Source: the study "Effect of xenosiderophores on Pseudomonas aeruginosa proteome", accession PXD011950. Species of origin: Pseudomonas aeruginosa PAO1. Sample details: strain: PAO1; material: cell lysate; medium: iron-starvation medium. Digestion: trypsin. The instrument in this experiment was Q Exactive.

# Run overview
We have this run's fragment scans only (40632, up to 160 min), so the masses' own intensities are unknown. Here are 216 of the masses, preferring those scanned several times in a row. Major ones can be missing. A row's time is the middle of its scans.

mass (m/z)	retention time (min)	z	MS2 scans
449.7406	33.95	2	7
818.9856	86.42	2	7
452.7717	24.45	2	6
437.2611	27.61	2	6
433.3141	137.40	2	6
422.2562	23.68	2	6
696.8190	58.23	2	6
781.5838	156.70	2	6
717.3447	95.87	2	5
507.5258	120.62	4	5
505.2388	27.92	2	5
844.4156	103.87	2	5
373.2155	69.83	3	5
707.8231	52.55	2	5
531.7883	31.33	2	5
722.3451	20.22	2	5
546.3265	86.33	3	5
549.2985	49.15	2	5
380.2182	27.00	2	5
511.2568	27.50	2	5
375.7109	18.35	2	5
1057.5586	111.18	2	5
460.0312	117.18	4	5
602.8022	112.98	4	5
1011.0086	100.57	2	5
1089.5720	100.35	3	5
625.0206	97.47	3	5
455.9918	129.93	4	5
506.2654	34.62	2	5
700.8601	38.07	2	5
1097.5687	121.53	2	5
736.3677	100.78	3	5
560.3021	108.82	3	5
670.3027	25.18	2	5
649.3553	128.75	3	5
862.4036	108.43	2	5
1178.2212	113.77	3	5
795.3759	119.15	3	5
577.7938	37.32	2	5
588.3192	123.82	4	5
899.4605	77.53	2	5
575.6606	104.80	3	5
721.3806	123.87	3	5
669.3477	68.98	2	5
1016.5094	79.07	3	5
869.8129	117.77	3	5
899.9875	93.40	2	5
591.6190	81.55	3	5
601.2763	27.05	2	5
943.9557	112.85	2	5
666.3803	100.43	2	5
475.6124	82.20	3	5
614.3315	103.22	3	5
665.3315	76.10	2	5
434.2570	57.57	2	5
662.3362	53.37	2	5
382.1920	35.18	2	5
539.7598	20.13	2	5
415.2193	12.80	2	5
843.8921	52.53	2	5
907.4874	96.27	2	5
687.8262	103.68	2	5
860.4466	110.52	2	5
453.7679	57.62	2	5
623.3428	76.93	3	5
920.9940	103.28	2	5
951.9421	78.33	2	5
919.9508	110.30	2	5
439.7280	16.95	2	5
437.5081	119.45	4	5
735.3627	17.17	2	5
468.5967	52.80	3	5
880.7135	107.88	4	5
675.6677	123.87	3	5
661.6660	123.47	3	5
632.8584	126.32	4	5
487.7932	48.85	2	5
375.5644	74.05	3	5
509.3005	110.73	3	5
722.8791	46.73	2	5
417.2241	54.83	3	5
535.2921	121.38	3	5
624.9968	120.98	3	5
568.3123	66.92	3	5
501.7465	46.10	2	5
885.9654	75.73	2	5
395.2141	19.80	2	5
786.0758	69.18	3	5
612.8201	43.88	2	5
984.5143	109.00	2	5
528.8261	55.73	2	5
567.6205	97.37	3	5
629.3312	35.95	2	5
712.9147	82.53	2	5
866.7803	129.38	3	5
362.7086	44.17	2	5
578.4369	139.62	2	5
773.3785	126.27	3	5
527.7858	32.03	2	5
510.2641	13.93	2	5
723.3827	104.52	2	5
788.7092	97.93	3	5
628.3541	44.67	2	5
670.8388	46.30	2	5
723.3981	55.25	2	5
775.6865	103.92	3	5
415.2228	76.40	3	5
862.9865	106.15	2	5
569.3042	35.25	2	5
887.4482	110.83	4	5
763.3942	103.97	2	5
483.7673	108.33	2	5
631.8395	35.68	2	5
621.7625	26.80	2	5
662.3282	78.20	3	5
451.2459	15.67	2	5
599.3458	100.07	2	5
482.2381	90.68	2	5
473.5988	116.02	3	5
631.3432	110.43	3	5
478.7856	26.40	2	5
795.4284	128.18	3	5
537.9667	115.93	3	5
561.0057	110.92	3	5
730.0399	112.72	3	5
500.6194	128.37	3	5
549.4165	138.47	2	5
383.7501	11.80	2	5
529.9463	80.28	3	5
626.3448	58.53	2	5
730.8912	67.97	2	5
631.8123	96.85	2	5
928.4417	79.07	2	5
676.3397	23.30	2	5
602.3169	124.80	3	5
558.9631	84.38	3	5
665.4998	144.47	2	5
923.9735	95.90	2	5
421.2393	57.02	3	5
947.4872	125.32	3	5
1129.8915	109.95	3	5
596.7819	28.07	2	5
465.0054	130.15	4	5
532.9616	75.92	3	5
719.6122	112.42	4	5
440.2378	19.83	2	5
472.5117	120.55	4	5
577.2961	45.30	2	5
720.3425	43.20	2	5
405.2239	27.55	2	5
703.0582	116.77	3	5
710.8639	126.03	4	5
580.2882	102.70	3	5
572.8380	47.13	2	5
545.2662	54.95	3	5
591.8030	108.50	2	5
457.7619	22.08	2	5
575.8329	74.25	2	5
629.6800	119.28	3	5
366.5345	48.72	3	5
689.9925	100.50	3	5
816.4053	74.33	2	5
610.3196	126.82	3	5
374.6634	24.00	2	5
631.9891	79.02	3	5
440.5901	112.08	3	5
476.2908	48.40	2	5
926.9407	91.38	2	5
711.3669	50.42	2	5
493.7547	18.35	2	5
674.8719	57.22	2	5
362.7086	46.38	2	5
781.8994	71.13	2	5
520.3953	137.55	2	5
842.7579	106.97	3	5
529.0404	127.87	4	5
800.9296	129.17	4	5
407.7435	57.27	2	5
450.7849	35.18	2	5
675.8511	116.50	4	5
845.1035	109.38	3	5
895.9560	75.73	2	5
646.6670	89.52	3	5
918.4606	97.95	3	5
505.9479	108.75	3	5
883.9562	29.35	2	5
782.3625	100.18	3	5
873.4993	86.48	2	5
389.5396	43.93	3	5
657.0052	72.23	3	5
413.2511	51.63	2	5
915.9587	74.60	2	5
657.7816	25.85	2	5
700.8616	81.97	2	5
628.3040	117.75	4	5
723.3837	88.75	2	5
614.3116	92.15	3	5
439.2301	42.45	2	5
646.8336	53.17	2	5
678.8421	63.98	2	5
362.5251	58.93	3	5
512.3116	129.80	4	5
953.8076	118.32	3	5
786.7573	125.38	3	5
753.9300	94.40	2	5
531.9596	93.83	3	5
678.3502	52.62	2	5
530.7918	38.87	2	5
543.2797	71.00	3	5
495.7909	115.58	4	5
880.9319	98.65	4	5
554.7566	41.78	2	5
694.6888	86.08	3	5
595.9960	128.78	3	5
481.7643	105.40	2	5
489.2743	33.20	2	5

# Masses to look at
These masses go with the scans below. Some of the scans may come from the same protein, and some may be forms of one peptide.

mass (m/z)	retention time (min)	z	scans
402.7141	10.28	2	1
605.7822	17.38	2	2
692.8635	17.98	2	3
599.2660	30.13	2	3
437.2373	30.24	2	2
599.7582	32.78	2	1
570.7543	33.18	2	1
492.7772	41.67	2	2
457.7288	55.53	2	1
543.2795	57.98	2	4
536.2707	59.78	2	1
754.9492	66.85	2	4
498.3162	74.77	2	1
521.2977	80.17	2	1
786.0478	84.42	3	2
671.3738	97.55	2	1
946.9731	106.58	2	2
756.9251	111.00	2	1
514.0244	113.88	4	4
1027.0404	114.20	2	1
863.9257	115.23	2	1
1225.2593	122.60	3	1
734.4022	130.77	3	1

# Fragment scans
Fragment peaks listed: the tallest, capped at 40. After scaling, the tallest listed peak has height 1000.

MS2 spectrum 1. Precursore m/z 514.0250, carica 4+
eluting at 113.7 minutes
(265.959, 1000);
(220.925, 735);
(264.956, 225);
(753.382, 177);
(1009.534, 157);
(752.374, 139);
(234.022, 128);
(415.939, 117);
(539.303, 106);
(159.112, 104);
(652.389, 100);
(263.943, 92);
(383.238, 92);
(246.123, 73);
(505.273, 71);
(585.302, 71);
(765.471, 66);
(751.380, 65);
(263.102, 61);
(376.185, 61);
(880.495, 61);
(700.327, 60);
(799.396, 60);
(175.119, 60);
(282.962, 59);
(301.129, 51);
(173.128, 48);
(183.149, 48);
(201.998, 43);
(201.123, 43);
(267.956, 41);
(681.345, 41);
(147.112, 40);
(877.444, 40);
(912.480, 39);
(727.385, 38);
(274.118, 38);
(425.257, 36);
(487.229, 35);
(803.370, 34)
Putative peptide: LSVYHSQTKPLVDFYQK
Match probability: 0.90
Peak labels: y1 147.112; y4 585.302; y5 700.327; y6 799.396; y7 912.480; y8 1009.534; y8 2+ 505.273; y12 2+ 727.385; y14 2+ 877.444; b2 201.123; a2 173.128

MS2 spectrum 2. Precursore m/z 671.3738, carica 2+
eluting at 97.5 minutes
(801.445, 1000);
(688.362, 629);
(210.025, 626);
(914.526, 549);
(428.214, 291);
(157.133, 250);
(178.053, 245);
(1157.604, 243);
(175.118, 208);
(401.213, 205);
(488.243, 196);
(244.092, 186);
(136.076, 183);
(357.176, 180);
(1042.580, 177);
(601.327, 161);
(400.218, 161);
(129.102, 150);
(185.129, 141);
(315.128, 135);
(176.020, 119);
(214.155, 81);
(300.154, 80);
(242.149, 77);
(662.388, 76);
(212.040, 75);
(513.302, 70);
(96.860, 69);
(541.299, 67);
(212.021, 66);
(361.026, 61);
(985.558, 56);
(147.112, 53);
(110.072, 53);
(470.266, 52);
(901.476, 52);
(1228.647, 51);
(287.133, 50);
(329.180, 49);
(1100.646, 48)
Putative peptide: LADGAILSLSPER
Match probability: 0.99
Peak labels: y1 175.118; y3 401.213; y4 488.243; y5 601.327; y6 688.362; y7 801.445; y8 914.526; y9 985.558; y10 1042.580; y11 1157.604; y12 1228.647; b2 185.129; b3 300.154; b4 357.176; b5 428.214; b6 541.299; y2-NH3 287.133; a2 157.133; a4 329.180; a5 400.218; a6 513.302; int(GAI) 242.149; int(ADG) 244.092; int(ADGA) 315.128

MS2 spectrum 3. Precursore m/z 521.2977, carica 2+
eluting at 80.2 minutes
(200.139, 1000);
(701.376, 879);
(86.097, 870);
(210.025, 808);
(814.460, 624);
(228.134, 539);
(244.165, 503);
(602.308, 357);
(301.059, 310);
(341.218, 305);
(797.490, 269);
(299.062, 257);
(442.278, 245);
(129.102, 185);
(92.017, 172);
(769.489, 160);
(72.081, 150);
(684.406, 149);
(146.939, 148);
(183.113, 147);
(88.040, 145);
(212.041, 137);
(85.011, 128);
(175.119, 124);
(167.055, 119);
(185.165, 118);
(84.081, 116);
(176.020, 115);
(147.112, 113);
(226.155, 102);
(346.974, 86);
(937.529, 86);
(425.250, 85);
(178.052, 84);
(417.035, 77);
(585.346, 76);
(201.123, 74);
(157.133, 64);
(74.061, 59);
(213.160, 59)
Putative peptide: NLIVC[Carbamidomethyl]PGLR
Match probability: 0.99
Peak labels: y1 175.119; y4 442.278; y5 602.308; y6 701.376; y7 814.460; b2 228.134; b3 341.218; y4-NH3 425.250; a2 200.139; int(IV-CO) 185.165; int(IV) 213.160; imm V 72.081; imm L/I 86.097

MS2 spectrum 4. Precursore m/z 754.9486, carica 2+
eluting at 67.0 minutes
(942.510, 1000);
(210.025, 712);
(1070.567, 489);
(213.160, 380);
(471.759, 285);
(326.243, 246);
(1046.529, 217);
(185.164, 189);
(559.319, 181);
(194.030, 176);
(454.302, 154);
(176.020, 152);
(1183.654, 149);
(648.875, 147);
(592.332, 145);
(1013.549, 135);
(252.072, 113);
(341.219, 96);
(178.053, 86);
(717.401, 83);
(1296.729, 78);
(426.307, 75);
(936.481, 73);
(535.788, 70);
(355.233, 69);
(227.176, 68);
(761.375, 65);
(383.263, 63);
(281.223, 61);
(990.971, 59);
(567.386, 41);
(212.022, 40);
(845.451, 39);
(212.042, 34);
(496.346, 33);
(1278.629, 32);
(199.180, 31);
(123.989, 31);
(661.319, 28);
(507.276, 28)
Putative peptide: VILLGAPGAGKGTQAR
Match probability: 0.90
Peak labels: y7 717.401; y9 845.451; y10 942.510; y10 2+ 471.759; y11 1013.549; y11 2+ 507.276; y12 1070.567; y12 2+ 535.788; y13 1183.654; y13 2+ 592.332; y14 1296.729; y14 2+ 648.875; b2 213.160; b3 326.243; b5 496.346; b6 567.386; a2 185.164; int(IL-CO) 199.180; int(IL) 227.176; int(LLGA) 355.233

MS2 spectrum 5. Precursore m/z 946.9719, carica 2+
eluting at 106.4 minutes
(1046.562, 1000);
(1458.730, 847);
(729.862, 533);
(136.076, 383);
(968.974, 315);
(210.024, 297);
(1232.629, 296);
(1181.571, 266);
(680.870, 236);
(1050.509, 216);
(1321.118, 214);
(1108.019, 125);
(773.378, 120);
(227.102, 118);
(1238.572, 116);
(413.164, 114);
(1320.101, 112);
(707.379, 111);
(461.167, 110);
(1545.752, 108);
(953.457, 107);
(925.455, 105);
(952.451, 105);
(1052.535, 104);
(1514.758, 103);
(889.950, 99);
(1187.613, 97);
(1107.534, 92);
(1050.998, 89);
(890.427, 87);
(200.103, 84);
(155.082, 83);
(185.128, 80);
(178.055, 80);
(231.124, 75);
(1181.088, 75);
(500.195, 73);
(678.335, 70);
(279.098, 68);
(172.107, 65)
Putative peptide: IAYSPEGEPLETGGGIFR
Match probability: 0.90
Peak labels: y7 707.379; y10 1046.562; y12 1232.629; y14 1458.730; y14 2+ 729.862; y15 1545.752; y15 2+ 773.378; y17 2+ 890.427; b2 185.128; int(PE) 227.102; int(PEGE) 413.164; imm Y 136.076

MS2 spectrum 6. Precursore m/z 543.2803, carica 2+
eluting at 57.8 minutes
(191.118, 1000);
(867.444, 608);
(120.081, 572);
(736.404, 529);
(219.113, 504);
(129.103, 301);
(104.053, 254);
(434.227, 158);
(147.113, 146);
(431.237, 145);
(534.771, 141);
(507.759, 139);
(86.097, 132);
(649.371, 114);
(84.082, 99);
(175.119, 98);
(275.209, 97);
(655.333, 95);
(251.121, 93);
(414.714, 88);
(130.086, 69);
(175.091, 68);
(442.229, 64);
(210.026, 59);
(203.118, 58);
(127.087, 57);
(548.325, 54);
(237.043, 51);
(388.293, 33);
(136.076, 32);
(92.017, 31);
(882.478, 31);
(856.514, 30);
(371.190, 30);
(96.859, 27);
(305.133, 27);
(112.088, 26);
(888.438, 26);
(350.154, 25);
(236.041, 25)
Putative peptide: AFMSTC[Carbamidomethyl]LKK
Match probability: 0.99
Peak labels: y1 147.113; y2 275.209; y3 388.293; y4 548.325; y5 649.371; y6 736.404; y7 867.444; y7 2+ 434.227; y8 2+ 507.759; b2 219.113; b3 350.154; y1-H2O 129.103; y1-NH3 130.086; a2 191.118; precursor-NH3 2+ 534.771; imm K-NH3 84.082; imm L/I 86.097; imm M 104.053; imm F 120.081

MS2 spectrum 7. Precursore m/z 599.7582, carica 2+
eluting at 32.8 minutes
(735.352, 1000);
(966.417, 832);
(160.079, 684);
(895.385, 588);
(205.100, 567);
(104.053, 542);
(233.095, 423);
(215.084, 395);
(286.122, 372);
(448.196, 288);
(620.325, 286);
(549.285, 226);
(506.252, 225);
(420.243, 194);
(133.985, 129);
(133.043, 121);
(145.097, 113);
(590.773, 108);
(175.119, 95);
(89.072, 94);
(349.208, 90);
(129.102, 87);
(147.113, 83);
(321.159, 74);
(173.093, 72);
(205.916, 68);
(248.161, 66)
Putative peptide: MTAC[Carbamidomethyl]N[Deamidated]AEATTK
Match probability: 0.99
Peak labels: y1 147.113; y2 248.161; y3 349.208; y4 420.243; y5 549.285; y6 620.325; y7 735.352; y8 895.385; y8 2+ 448.196; y9 966.417; b2 233.095; y1-H2O 129.102; b2-H2O 215.084; b3-H2O 286.122; a2 205.100; int(TA-CO) 145.097; int(TA) 173.093; imm M 104.053; imm C(cam) 133.043

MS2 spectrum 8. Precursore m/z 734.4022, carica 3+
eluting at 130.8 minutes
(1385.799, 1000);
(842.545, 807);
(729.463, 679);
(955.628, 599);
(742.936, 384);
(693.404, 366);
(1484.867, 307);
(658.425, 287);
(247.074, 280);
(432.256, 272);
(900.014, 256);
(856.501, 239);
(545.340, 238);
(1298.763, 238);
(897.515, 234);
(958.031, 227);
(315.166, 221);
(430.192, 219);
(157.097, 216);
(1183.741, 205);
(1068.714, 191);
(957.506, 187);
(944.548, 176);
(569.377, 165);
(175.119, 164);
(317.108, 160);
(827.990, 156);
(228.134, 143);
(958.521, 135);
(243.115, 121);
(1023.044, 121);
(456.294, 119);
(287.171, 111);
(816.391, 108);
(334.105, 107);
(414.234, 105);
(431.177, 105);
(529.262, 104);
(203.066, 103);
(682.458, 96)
Putative peptide: GVMDSGGLVSDDIIIALIKER
Match probability: 0.99
Peak labels: y1 175.119; y3 432.256; y4 545.340; y5 658.425; y6 729.463; y7 842.545; y8 955.628; y9 1068.714; y10 1183.741; y11 1298.763; y12 1385.799; y12 2+ 693.404; y13 1484.867; y13 2+ 742.936; y15 2+ 827.990; y16 2+ 856.501; y17 2+ 900.014; y19 2+ 1023.044; b2 157.097; b9 816.391; int(DS) 203.066; int(GGL) 228.134; int(MD) 247.074; int(SGGL) 315.166; int(DSGG) 317.108; int(MDS) 334.105; int(SDDI) 431.177

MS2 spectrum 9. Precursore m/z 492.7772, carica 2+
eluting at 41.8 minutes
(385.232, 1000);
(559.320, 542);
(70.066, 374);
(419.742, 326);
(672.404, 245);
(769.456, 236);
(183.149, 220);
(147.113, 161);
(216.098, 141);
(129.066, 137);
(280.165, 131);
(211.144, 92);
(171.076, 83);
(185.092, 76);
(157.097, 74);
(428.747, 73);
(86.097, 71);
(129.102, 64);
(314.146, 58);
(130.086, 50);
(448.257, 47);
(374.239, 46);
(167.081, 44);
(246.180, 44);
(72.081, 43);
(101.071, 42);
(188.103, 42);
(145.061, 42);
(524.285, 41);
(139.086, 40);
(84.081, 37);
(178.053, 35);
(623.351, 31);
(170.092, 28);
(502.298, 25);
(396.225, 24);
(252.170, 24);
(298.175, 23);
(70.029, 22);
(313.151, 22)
Putative peptide: AGSPLGQQVK
Match probability: 0.99
Peak labels: y1 147.113; y2 246.180; y3 374.239; y4 502.298; y5 559.320; y5 2+ 280.165; y6 672.404; y7 769.456; y7 2+ 385.232; y8 2+ 428.747; b2 129.066; b3 216.098; b4 313.151; y1-H2O 129.102; y1-NH3 130.086; y8-H2O 2+ 419.742; y9-H2O 2+ 448.257; a2 101.071; a3 188.103; int(GS) 145.061; int(SP-CO) 157.097; int(SP-H2O) 167.081; int(PL-CO) 183.149; int(SP) 185.092; int(PL) 211.144; int(SPL) 298.175; int(GQQ) 314.146; int(PLGQ) 396.225; int(PLGQQ) 524.285; int(PLGQQV) 623.351; imm P 70.066; imm V 72.081; imm K-NH3 84.081; imm L/I 86.097

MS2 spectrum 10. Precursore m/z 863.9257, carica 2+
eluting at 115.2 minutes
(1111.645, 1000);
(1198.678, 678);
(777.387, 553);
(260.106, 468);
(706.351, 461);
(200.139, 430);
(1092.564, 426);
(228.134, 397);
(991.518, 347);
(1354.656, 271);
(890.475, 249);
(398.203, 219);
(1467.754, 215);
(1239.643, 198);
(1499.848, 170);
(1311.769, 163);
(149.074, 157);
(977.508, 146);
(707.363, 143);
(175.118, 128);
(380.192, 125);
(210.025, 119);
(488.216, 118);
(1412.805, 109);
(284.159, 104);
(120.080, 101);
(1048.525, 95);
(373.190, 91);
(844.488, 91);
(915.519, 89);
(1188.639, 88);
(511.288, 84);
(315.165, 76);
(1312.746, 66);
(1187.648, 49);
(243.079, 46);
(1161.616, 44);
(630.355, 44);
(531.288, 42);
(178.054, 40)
Putative peptide: MQLDFTTIAPAEAYR
Match probability: 0.99
Peak labels: y1 175.118; y6 706.351; y7 777.387; y8 890.475; y9 991.518; y10 1092.564; y11 1239.643; y12 1354.656; y13 1467.754; b2 260.106; b3 373.190; b4 488.216; y7-H2O 2+ 380.192; b2-NH3 243.079; imm F 120.080
Likely co-fragmented peptide: NISTLSPVATLVINER, 2+, precursor 863.99. Ions: b2 228.134; b3 315.165; y4 531.288; y5 630.355; y7 844.488; y8 915.519; y10 1111.645; y11 1198.678; y12 1311.769; y13 1412.805; y14 1499.848

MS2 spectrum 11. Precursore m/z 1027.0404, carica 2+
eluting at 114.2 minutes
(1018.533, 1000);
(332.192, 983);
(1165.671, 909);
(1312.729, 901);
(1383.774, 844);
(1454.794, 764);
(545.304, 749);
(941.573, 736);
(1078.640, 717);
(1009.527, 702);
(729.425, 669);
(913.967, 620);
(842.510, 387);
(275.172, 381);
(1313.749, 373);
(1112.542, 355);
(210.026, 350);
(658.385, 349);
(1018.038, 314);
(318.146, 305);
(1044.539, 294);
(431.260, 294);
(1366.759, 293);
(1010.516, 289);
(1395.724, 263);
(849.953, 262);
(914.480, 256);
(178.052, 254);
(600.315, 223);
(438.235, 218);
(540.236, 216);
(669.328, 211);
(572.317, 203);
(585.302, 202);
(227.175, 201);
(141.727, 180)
Putative peptide: LSVYHSQTKPLVDFYQK
Match probability: 0.90
Peak labels: y2 275.172; y3 438.235; y4 585.302; y8 1009.527; y11 1366.759; b5 600.315; b9 1044.539; b6-H2O 669.328; a5 572.317; precursor-H2O 2+ 1018.038; precursor-NH3 2+ 1018.533
Likely co-fragmented peptide: LLENEAAFSHVIALNVGGAK, 2+, precursor 1027.06. Ions: b2 227.175; y4 332.192; y5 431.260; y6 545.304; y7 658.385; y8 729.425; y9 842.510; y10 941.573; y11 1078.640; b10 1112.542; y12 1165.671; y14 1383.774; b13 1395.724

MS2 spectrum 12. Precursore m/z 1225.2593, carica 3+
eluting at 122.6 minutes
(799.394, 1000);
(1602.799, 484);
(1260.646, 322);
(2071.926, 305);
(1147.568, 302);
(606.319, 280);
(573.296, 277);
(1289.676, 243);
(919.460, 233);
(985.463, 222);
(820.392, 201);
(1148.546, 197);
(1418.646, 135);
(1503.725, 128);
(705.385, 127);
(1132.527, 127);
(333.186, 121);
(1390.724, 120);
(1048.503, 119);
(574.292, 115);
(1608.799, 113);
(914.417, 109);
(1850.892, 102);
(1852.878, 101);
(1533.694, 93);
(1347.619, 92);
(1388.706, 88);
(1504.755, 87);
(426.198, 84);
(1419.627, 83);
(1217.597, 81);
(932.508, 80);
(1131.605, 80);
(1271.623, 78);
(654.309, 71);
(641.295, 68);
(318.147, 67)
Putative peptide: HSQPQEIVEVIQDVPVDNLDASQFADPEPATER
Match probability: 0.99
Peak labels: y5 573.296; y7 799.394; y8 914.417; y9 985.463; y10 1132.527; y12 1347.619; y13 1418.646; y14 1533.694; y19 2071.926; b7 820.392; b8 919.460; b9 1048.503; b10 1147.568; b10 2+ 574.292; b11 1260.646; b12 1388.706; b13 1503.725; b14 1602.799; b23 2+ 1271.623; int(PVDN) 426.198; int(PVDNLD) 654.309

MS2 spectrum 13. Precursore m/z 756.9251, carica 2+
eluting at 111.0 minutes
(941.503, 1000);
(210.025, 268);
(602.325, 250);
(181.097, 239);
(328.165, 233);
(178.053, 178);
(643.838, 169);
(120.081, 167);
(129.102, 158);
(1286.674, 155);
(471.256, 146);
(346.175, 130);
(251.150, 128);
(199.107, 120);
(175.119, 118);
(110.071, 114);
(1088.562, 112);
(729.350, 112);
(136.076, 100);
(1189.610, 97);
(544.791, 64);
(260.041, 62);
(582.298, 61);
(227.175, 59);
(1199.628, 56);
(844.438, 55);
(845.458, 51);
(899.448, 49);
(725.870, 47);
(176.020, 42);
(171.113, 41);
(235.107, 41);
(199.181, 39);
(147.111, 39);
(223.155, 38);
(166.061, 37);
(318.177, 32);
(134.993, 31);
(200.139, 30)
Putative peptide: LLPTFPLEPTAASR
Match probability: 0.99
Peak labels: y1 175.119; y6 602.325; y9 941.503; y9 2+ 471.256; y10 1088.562; y10 2+ 544.791; y11 1189.610; y12 1286.674; y12 2+ 643.838; b2 227.175; a2 199.181; int(PT-CO) 171.113; int(PT-H2O) 181.097; int(PT) 199.107; int(PTF-H2O) 328.165; int(PTF) 346.175; imm F 120.081

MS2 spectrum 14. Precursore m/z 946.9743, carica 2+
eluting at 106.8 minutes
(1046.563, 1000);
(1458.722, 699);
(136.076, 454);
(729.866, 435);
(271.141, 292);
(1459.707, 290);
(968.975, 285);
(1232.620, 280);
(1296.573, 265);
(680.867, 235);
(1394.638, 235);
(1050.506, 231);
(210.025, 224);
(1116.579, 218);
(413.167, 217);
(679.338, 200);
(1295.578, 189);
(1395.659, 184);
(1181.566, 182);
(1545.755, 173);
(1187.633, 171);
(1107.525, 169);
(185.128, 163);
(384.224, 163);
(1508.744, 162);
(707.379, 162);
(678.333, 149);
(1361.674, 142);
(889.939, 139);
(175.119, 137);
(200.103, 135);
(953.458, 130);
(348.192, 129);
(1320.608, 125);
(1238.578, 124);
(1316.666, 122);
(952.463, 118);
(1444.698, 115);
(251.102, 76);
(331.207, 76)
Same precursor as scan 5 and at about the same time. Shared peaks include that scan's b2, y7, y10, y12, y14, y14 2+ and y15.
Putative peptide: IAYSPEGEPLETGGGIFR
Match probability: 0.90
Peak labels: y1 175.119; y7 707.379; y10 1046.563; y12 1232.620; y13 1361.674; y14 1458.722; y14 2+ 729.866; y15 1545.755; b2 185.128; b3 348.192; int(YS) 251.102; int(PEGE) 413.167; imm Y 136.076

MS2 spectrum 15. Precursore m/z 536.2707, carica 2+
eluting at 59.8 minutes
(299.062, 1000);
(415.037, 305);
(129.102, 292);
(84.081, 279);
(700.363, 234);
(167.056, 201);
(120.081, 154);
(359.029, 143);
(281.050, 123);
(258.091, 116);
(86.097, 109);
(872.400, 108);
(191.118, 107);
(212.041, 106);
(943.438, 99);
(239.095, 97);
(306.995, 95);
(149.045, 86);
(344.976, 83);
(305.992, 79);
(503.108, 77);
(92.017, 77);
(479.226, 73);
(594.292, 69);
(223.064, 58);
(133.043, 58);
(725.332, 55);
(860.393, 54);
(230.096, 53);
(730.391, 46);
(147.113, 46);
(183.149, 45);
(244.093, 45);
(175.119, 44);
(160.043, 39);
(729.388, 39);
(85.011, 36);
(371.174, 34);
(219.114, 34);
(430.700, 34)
Putative peptide: KAFMSSC[Carbamidomethyl]LK
Match probability: 0.90
Peak labels: y1 147.113; y5 594.292; y6 725.332; y7 872.400; y8 943.438; y1-H2O 129.102; imm K-NH3 84.081; imm L/I 86.097; imm F 120.081; imm C(cam) 133.043

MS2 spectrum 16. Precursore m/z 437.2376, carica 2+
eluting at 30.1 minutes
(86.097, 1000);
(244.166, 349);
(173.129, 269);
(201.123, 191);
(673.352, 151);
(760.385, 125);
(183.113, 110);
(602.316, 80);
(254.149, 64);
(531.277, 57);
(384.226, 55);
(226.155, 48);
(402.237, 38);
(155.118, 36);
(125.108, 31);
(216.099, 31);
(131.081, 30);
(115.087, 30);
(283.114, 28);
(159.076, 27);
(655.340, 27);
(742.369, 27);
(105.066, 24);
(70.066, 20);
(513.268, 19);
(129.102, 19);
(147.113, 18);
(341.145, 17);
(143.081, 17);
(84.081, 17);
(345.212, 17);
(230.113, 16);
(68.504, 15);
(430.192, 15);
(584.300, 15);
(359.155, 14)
Putative peptide: LSAAEGTPK
Match probability: 0.99
Peak labels: y1 147.113; y2 244.166; y3 345.212; y4 402.237; y5 531.277; y6 602.316; y7 673.352; y8 760.385; b2 201.123; y1-H2O 129.102; y2-H2O 226.155; y4-H2O 384.226; y5-H2O 513.268; y6-H2O 584.300; y7-H2O 655.340; y8-H2O 742.369; b2-H2O 183.113; b3-H2O 254.149; a2 173.129; int(AA-CO) 115.087; int(SA-CO) 131.081; int(AA) 143.081; int(SA) 159.076; int(SAA) 230.113; int(SAAE) 359.155; imm P 70.066; imm K-NH3 84.081; imm L/I 86.097

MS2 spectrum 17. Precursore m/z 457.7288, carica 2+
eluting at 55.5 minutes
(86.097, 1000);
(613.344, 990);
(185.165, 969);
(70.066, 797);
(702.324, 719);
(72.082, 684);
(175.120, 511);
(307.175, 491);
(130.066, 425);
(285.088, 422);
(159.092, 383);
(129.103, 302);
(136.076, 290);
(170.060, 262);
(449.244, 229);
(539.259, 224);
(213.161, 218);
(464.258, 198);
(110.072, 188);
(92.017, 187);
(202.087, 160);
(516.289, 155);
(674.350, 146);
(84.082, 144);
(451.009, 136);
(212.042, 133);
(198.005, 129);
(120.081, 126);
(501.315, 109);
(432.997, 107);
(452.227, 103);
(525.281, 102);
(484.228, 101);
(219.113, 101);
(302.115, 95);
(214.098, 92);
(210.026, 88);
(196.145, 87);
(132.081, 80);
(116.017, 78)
Putative peptide: WDPNQVR
Match probability: 0.95
Peak labels: y1 175.120; y4 516.289; y5 613.344; y5 2+ 307.175; b2 302.115; imm P 70.066; imm V 72.082; imm W 159.092

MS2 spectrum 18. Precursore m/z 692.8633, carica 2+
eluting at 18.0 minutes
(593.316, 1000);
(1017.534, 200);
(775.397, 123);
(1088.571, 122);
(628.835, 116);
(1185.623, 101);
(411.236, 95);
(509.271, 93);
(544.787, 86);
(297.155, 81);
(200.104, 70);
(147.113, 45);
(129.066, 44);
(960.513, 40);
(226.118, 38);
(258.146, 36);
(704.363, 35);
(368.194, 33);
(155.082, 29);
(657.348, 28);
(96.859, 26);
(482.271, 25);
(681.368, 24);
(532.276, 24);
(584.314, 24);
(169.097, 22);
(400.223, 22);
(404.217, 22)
Putative peptide: AGAPAGGKATAQQEK
Match probability: 0.99
Peak labels: y1 147.113; y3 404.217; y4 532.276; y6 704.363; y7 775.397; y9 960.513; y10 1017.534; y10 2+ 509.271; y11 1088.571; y11 2+ 544.787; y12 1185.623; y12 2+ 593.316; y13 2+ 628.835; y14 2+ 657.348; b2 129.066; b3 200.104; b4 297.155; b5 368.194; b9 681.368; y2-H2O 258.146; y12-H2O 2+ 584.314; int(AP) 169.097; int(GAP) 226.118; int(PAGGK) 411.236; int(PAGGKA) 482.271

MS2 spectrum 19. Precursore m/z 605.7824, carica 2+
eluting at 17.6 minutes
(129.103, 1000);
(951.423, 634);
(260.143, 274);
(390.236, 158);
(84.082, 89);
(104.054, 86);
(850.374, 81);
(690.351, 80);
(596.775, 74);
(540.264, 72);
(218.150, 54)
Putative peptide: MKTC[Carbamidomethyl]NADATAK
Match probability: 0.99
Peak labels: y2 218.150; y4 390.236; y7 690.351; y8 850.374; y9 951.423; y10 2+ 540.264; b2 260.143; y1-H2O 129.103; precursor-H2O 2+ 596.775; imm K-NH3 84.082; imm M 104.054

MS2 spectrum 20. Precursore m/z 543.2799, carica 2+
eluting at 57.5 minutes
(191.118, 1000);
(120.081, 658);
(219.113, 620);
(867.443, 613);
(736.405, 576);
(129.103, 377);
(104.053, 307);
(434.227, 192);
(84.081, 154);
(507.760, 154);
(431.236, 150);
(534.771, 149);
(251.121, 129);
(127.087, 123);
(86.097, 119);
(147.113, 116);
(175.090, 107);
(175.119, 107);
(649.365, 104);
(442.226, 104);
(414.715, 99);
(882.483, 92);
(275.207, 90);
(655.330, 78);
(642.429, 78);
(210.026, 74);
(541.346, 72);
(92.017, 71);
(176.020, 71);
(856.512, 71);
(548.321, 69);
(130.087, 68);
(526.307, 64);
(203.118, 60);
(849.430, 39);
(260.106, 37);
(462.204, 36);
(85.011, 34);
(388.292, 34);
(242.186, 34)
The same precursor as scan 6 and at about the same time. Recurring here: scan 6's y2, y3, y4, y5, y6, y7, y7 2+ and y8 2+.
Putative peptide: AFMSTC[Carbamidomethyl]LKK
Match probability: 0.99
Peak labels: y1 147.113; y2 275.207; y3 388.292; y4 548.321; y5 649.365; y6 736.405; y7 867.443; y7 2+ 434.227; y8 2+ 507.760; b2 219.113; y1-H2O 129.103; y1-NH3 130.087; y7-H2O 849.430; a2 191.118; precursor-NH3 2+ 534.771; int(LK) 242.186; int(STC[Carbamidomethyl]L) 462.204; imm K-NH3 84.081; imm L/I 86.097; imm M 104.053; imm F 120.081

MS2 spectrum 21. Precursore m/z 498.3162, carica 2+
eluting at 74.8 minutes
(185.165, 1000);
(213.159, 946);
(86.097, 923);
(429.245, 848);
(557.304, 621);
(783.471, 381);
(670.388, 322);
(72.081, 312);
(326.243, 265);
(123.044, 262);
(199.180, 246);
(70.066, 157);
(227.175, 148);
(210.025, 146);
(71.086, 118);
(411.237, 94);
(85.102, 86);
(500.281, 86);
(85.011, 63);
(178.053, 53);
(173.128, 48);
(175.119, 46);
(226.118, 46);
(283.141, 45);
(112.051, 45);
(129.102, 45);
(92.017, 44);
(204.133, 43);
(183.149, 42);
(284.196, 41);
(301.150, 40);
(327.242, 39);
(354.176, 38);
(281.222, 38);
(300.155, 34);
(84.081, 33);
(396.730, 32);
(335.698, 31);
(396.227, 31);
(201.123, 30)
Relative to scan 4, the neutral mass is about 513.26 Da lighter. Shared peaks include scan 4's b2 and b3. Moved by the same mass: scan 4's y7 to 204.133 (y2 here), y10 to 429.245 (y5 here), y11 to 500.281 (y6 here), y12 to 557.304 (y7 here), y13 to 670.388 (y8 here).
Putative peptide: VILLGAPGAGK
Match probability: 0.99
Peak labels: y2 204.133; y5 429.245; y6 500.281; y7 557.304; y8 670.388; y8 2+ 335.698; y9 783.471; b2 213.159; b3 326.243; y1-H2O 129.102; a2 185.165; int(IL-CO) 199.180; int(GAP) 226.118; int(IL) 227.175; int(GAPG) 283.141; int(LLG) 284.196; imm P 70.066; imm V 72.081; imm K-NH3 84.081; imm L/I 86.097

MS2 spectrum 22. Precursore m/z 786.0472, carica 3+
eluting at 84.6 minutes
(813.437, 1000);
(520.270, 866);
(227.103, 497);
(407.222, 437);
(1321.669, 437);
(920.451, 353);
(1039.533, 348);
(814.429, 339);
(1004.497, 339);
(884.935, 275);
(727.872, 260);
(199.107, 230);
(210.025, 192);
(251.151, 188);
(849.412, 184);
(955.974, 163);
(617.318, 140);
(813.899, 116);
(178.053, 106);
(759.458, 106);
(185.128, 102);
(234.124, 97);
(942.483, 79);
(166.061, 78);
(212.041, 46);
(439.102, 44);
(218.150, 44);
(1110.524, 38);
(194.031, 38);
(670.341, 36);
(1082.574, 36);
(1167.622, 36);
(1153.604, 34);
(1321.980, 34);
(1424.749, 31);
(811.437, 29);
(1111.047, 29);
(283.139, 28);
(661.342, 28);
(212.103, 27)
Putative peptide: FSNPAAAAGDMRPGMAPAAAAAPSR
Match probability: 0.90
Peak labels: y9 811.437; y15 2+ 727.872; y17 2+ 813.899; y18 2+ 849.412; y19 2+ 884.935; y20 2+ 920.451; y21 2+ 955.974; y22 2+ 1004.497; int(NPA) 283.139

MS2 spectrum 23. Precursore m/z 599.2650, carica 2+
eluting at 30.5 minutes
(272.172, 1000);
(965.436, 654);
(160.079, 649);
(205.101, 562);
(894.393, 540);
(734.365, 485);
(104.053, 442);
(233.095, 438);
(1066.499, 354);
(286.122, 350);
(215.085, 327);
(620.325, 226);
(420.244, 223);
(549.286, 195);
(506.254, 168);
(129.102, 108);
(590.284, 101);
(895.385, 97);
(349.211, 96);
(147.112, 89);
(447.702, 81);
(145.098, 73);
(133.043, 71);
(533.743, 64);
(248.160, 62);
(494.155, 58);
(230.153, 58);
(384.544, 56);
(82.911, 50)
Compared with scan 7, this peptide measures about 0.99 Da lighter. Recurring here: that scan's b2, y1, y2, y3, y4, y5 and y6. Shifted by that mass, divided by the ion's charge: that scan's y7 to 734.365, y8 to 894.393, y8 2+ to 447.702, y9 to 965.436.
Putative peptide: MTAC[Carbamidomethyl]NAEATTK
Match probability: 0.99
Peak labels: y1 147.112; y2 248.160; y3 349.211; y4 420.244; y5 549.286; y6 620.325; y7 734.365; y8 894.393; y8 2+ 447.702; y9 965.436; y10 2+ 533.743; b2 233.095; y1-H2O 129.102; b2-H2O 215.085; b3-H2O 286.122; a2 205.101; imm M 104.053; imm C(cam) 133.043

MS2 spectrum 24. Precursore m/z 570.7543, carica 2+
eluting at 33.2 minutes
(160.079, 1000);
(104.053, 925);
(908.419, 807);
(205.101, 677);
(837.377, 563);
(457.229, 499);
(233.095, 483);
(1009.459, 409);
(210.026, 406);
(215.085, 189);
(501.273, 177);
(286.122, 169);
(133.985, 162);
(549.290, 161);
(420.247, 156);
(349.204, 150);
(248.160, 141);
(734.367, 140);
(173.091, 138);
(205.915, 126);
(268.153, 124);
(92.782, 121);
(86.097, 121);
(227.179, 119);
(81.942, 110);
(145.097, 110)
Relative to scan 23, this peptide measures about 57.02 Da lighter. The peaks in common include that scan's b2, y2, y3, y4, y5 and y7. Shifted by that mass: that scan's y8 to 837.377, y9 to 908.419.
Putative peptide: MTACNAEATTK
Match probability: 0.99
Peak labels: y2 248.160; y3 349.204; y4 420.247; y5 549.290; y7 734.367; y8 837.377; y9 908.419; y10 1009.459; b2 233.095; b2-H2O 215.085; b3-H2O 286.122; a2 205.101; int(TA-CO) 145.097; int(TA) 173.091; imm M 104.053

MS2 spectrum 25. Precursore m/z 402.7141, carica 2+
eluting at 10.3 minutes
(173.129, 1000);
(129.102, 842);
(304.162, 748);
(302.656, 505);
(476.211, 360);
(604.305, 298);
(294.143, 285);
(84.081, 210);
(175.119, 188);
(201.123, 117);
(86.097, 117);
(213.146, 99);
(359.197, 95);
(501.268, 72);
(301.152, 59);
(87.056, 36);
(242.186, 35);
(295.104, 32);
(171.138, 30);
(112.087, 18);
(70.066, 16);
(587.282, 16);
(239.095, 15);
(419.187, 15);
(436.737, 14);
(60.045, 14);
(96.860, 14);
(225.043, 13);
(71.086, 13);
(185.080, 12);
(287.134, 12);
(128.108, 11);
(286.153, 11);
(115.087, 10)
Putative peptide: SLKGDER
Match probability: 0.99
Peak labels: y1 175.119; y2 304.162; y3 419.187; y4 476.211; y5 604.305; y5 2+ 302.656; y6 2+ 359.197; b2 201.123; b5 501.268; y2-H2O 286.153; y2-NH3 287.134; y5-NH3 587.282; y5-NH3 2+ 294.143; a1 60.045; a2 173.129; int(LK) 242.186; int(KGD) 301.152; imm K-NH3 84.081; imm L/I 86.097; imm R-NH3 112.087

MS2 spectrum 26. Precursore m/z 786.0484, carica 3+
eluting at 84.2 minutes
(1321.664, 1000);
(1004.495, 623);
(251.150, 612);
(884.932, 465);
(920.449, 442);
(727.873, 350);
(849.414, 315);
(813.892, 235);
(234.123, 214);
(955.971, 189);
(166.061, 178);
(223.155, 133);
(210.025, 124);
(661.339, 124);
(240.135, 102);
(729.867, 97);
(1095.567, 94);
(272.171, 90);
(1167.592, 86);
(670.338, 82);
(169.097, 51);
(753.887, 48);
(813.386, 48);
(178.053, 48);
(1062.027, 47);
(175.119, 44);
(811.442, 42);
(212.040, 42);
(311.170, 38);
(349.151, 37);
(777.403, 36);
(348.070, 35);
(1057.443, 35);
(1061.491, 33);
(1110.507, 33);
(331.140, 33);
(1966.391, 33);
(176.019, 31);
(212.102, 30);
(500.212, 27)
Same precursor as scan 22 and at about the same time. Recurring here: scan 22's y9, y15 2+, y17 2+, y18 2+, y19 2+, y20 2+, y21 2+ and y22 2+.
Putative peptide: FSNPAAAAGDMRPGMAPAAAAAPSR
Match probability: 0.90
Peak labels: y1 175.119; y9 811.442; y13 1167.592; y15 2+ 727.873; y17 2+ 813.892; y18 2+ 849.414; y19 2+ 884.932; y20 2+ 920.449; y21 2+ 955.971; y22 2+ 1004.495; b3 349.151; b3-H2O 331.140; b5-NH3 500.212; int(PA) 169.097; int(NP) 212.102; int(PAA) 240.135; int(PAAA) 311.170

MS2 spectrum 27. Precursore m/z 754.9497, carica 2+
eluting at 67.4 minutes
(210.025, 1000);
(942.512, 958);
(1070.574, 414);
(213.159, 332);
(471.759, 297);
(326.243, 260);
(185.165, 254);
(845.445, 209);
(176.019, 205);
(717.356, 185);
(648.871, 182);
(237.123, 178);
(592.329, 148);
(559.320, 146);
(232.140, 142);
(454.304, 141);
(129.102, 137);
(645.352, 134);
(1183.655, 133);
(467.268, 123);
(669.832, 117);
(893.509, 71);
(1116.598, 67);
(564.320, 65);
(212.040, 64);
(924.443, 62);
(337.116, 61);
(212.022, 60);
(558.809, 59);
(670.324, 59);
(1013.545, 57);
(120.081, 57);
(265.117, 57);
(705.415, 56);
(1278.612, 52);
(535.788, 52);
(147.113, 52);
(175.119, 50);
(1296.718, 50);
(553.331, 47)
Same precursor as scan 4 and at about the same time. The peaks in common include scan 4's y10, y10 2+, y11, y12, y12 2+, y13, y13 2+ and y14 2+.
Putative peptide: VILLGAPGAGKGTQAR
Match probability: 0.99
Peak labels: y1 175.119; y10 942.512; y10 2+ 471.759; y11 1013.545; y12 1070.574; y12 2+ 535.788; y13 1183.655; y13 2+ 592.329; y14 2+ 648.871; y15 2+ 705.415; b2 213.159; b3 326.243; a2 185.165
Likely co-fragmented peptide: TYETGIKGELADGR, 2+, precursor 755.38. Ions: y2 232.140; b2 265.117; y7 717.356; y8 845.445; y11 1116.598; b12 1278.612

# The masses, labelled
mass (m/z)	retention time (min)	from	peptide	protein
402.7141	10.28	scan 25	SLKGDER	Phosphate starvation-inducible protein (Q9HUT9)
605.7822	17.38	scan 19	MKTC[Carbamidomethyl]NADATAK	Phosphate starvation-inducible protein (Q9HUT9)
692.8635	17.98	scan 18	AGAPAGGKATAQQEK	Phosphate starvation-inducible protein (Q9HUT9)
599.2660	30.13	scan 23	MTAC[Carbamidomethyl]NAEATTK	Phosphate starvation-inducible protein (Q9HUT9)
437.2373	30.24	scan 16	LSAAEGTPK	adk
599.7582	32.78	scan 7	MTAC[Carbamidomethyl]N[Deamidated]AEATTK	Phosphate starvation-inducible protein (Q9HUT9)
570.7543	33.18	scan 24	MTACNAEATTK	Phosphate starvation-inducible protein (Q9HUT9)
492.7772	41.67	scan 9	AGSPLGQQVK	adk
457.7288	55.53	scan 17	WDPNQVR	lnt
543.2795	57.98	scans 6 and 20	AFMSTC[Carbamidomethyl]LKK	Phosphate starvation-inducible protein (Q9HUT9)
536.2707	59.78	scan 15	KAFMSSC[Carbamidomethyl]LK	Phosphate starvation-inducible protein (Q9HUT9)
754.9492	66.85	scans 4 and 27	VILLGAPGAGKGTQAR	adk
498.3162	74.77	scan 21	VILLGAPGAGK	adk
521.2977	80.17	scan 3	NLIVC[Carbamidomethyl]PGLR	FAD/NAD(P)-binding domain-containing protein (Q9I1D3)
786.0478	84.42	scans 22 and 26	FSNPAAAAGDMRPGMAPAAAAAPSR	DUF2076 domain-containing protein (Q9HX64)
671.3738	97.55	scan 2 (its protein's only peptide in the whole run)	LADGAILSLSPER	pabB (rests on one peptide)
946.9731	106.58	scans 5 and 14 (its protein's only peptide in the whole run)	IAYSPEGEPLETGGGIFR	murU (rests on one peptide)
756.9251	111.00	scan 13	LLPTFPLEPTAASR	FAD/NAD(P)-binding domain-containing protein (Q9I1D3)
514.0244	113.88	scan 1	LSVYHSQTKPLVDFYQK	adk
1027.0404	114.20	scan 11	LSVYHSQTKPLVDFYQK	adk
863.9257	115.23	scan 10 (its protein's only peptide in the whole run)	MQLDFTTIAPAEAYR	Flavin reductase like domain-containing protein (Q9I381) (rests on one peptide)
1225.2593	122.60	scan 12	HSQPQEIVEVIQDVPVDNLDASQFADPEPATER	DUF2076 domain-containing protein (Q9HX64)
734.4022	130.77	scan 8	GVMDSGGLVSDDIIIALIKER	adk

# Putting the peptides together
- Scans 1, 4, 8, 9, 11, 16, 21 and 27: 6 peptides of Adenylate kinase (adk, Q9HXV4). These scans cover residues 3-18, 41-71 and 168-193 of its 215 residues.
- Scans 3 and 13: 2 peptides of FAD/NAD(P)-binding domain-containing protein (PA2345, Q9I1D3). These scans cover residues 107-115 and 368-381 of its 411 residues.
- Scans 6, 7, 15, 18, 19, 20, 23, 24 and 25: 6 peptides of Phosphate starvation-inducible protein (PA4874, Q9HUT9). These scans cover residues 29-39, 56-70, 82-97, 111-121 and 130-138 of its 138 residues.
- Scans 12, 22 and 26: 2 peptides of DUF2076 domain-containing protein (PA3952, Q9HX64). These scans cover residues 68-92 and 123-155 of its 191 residues.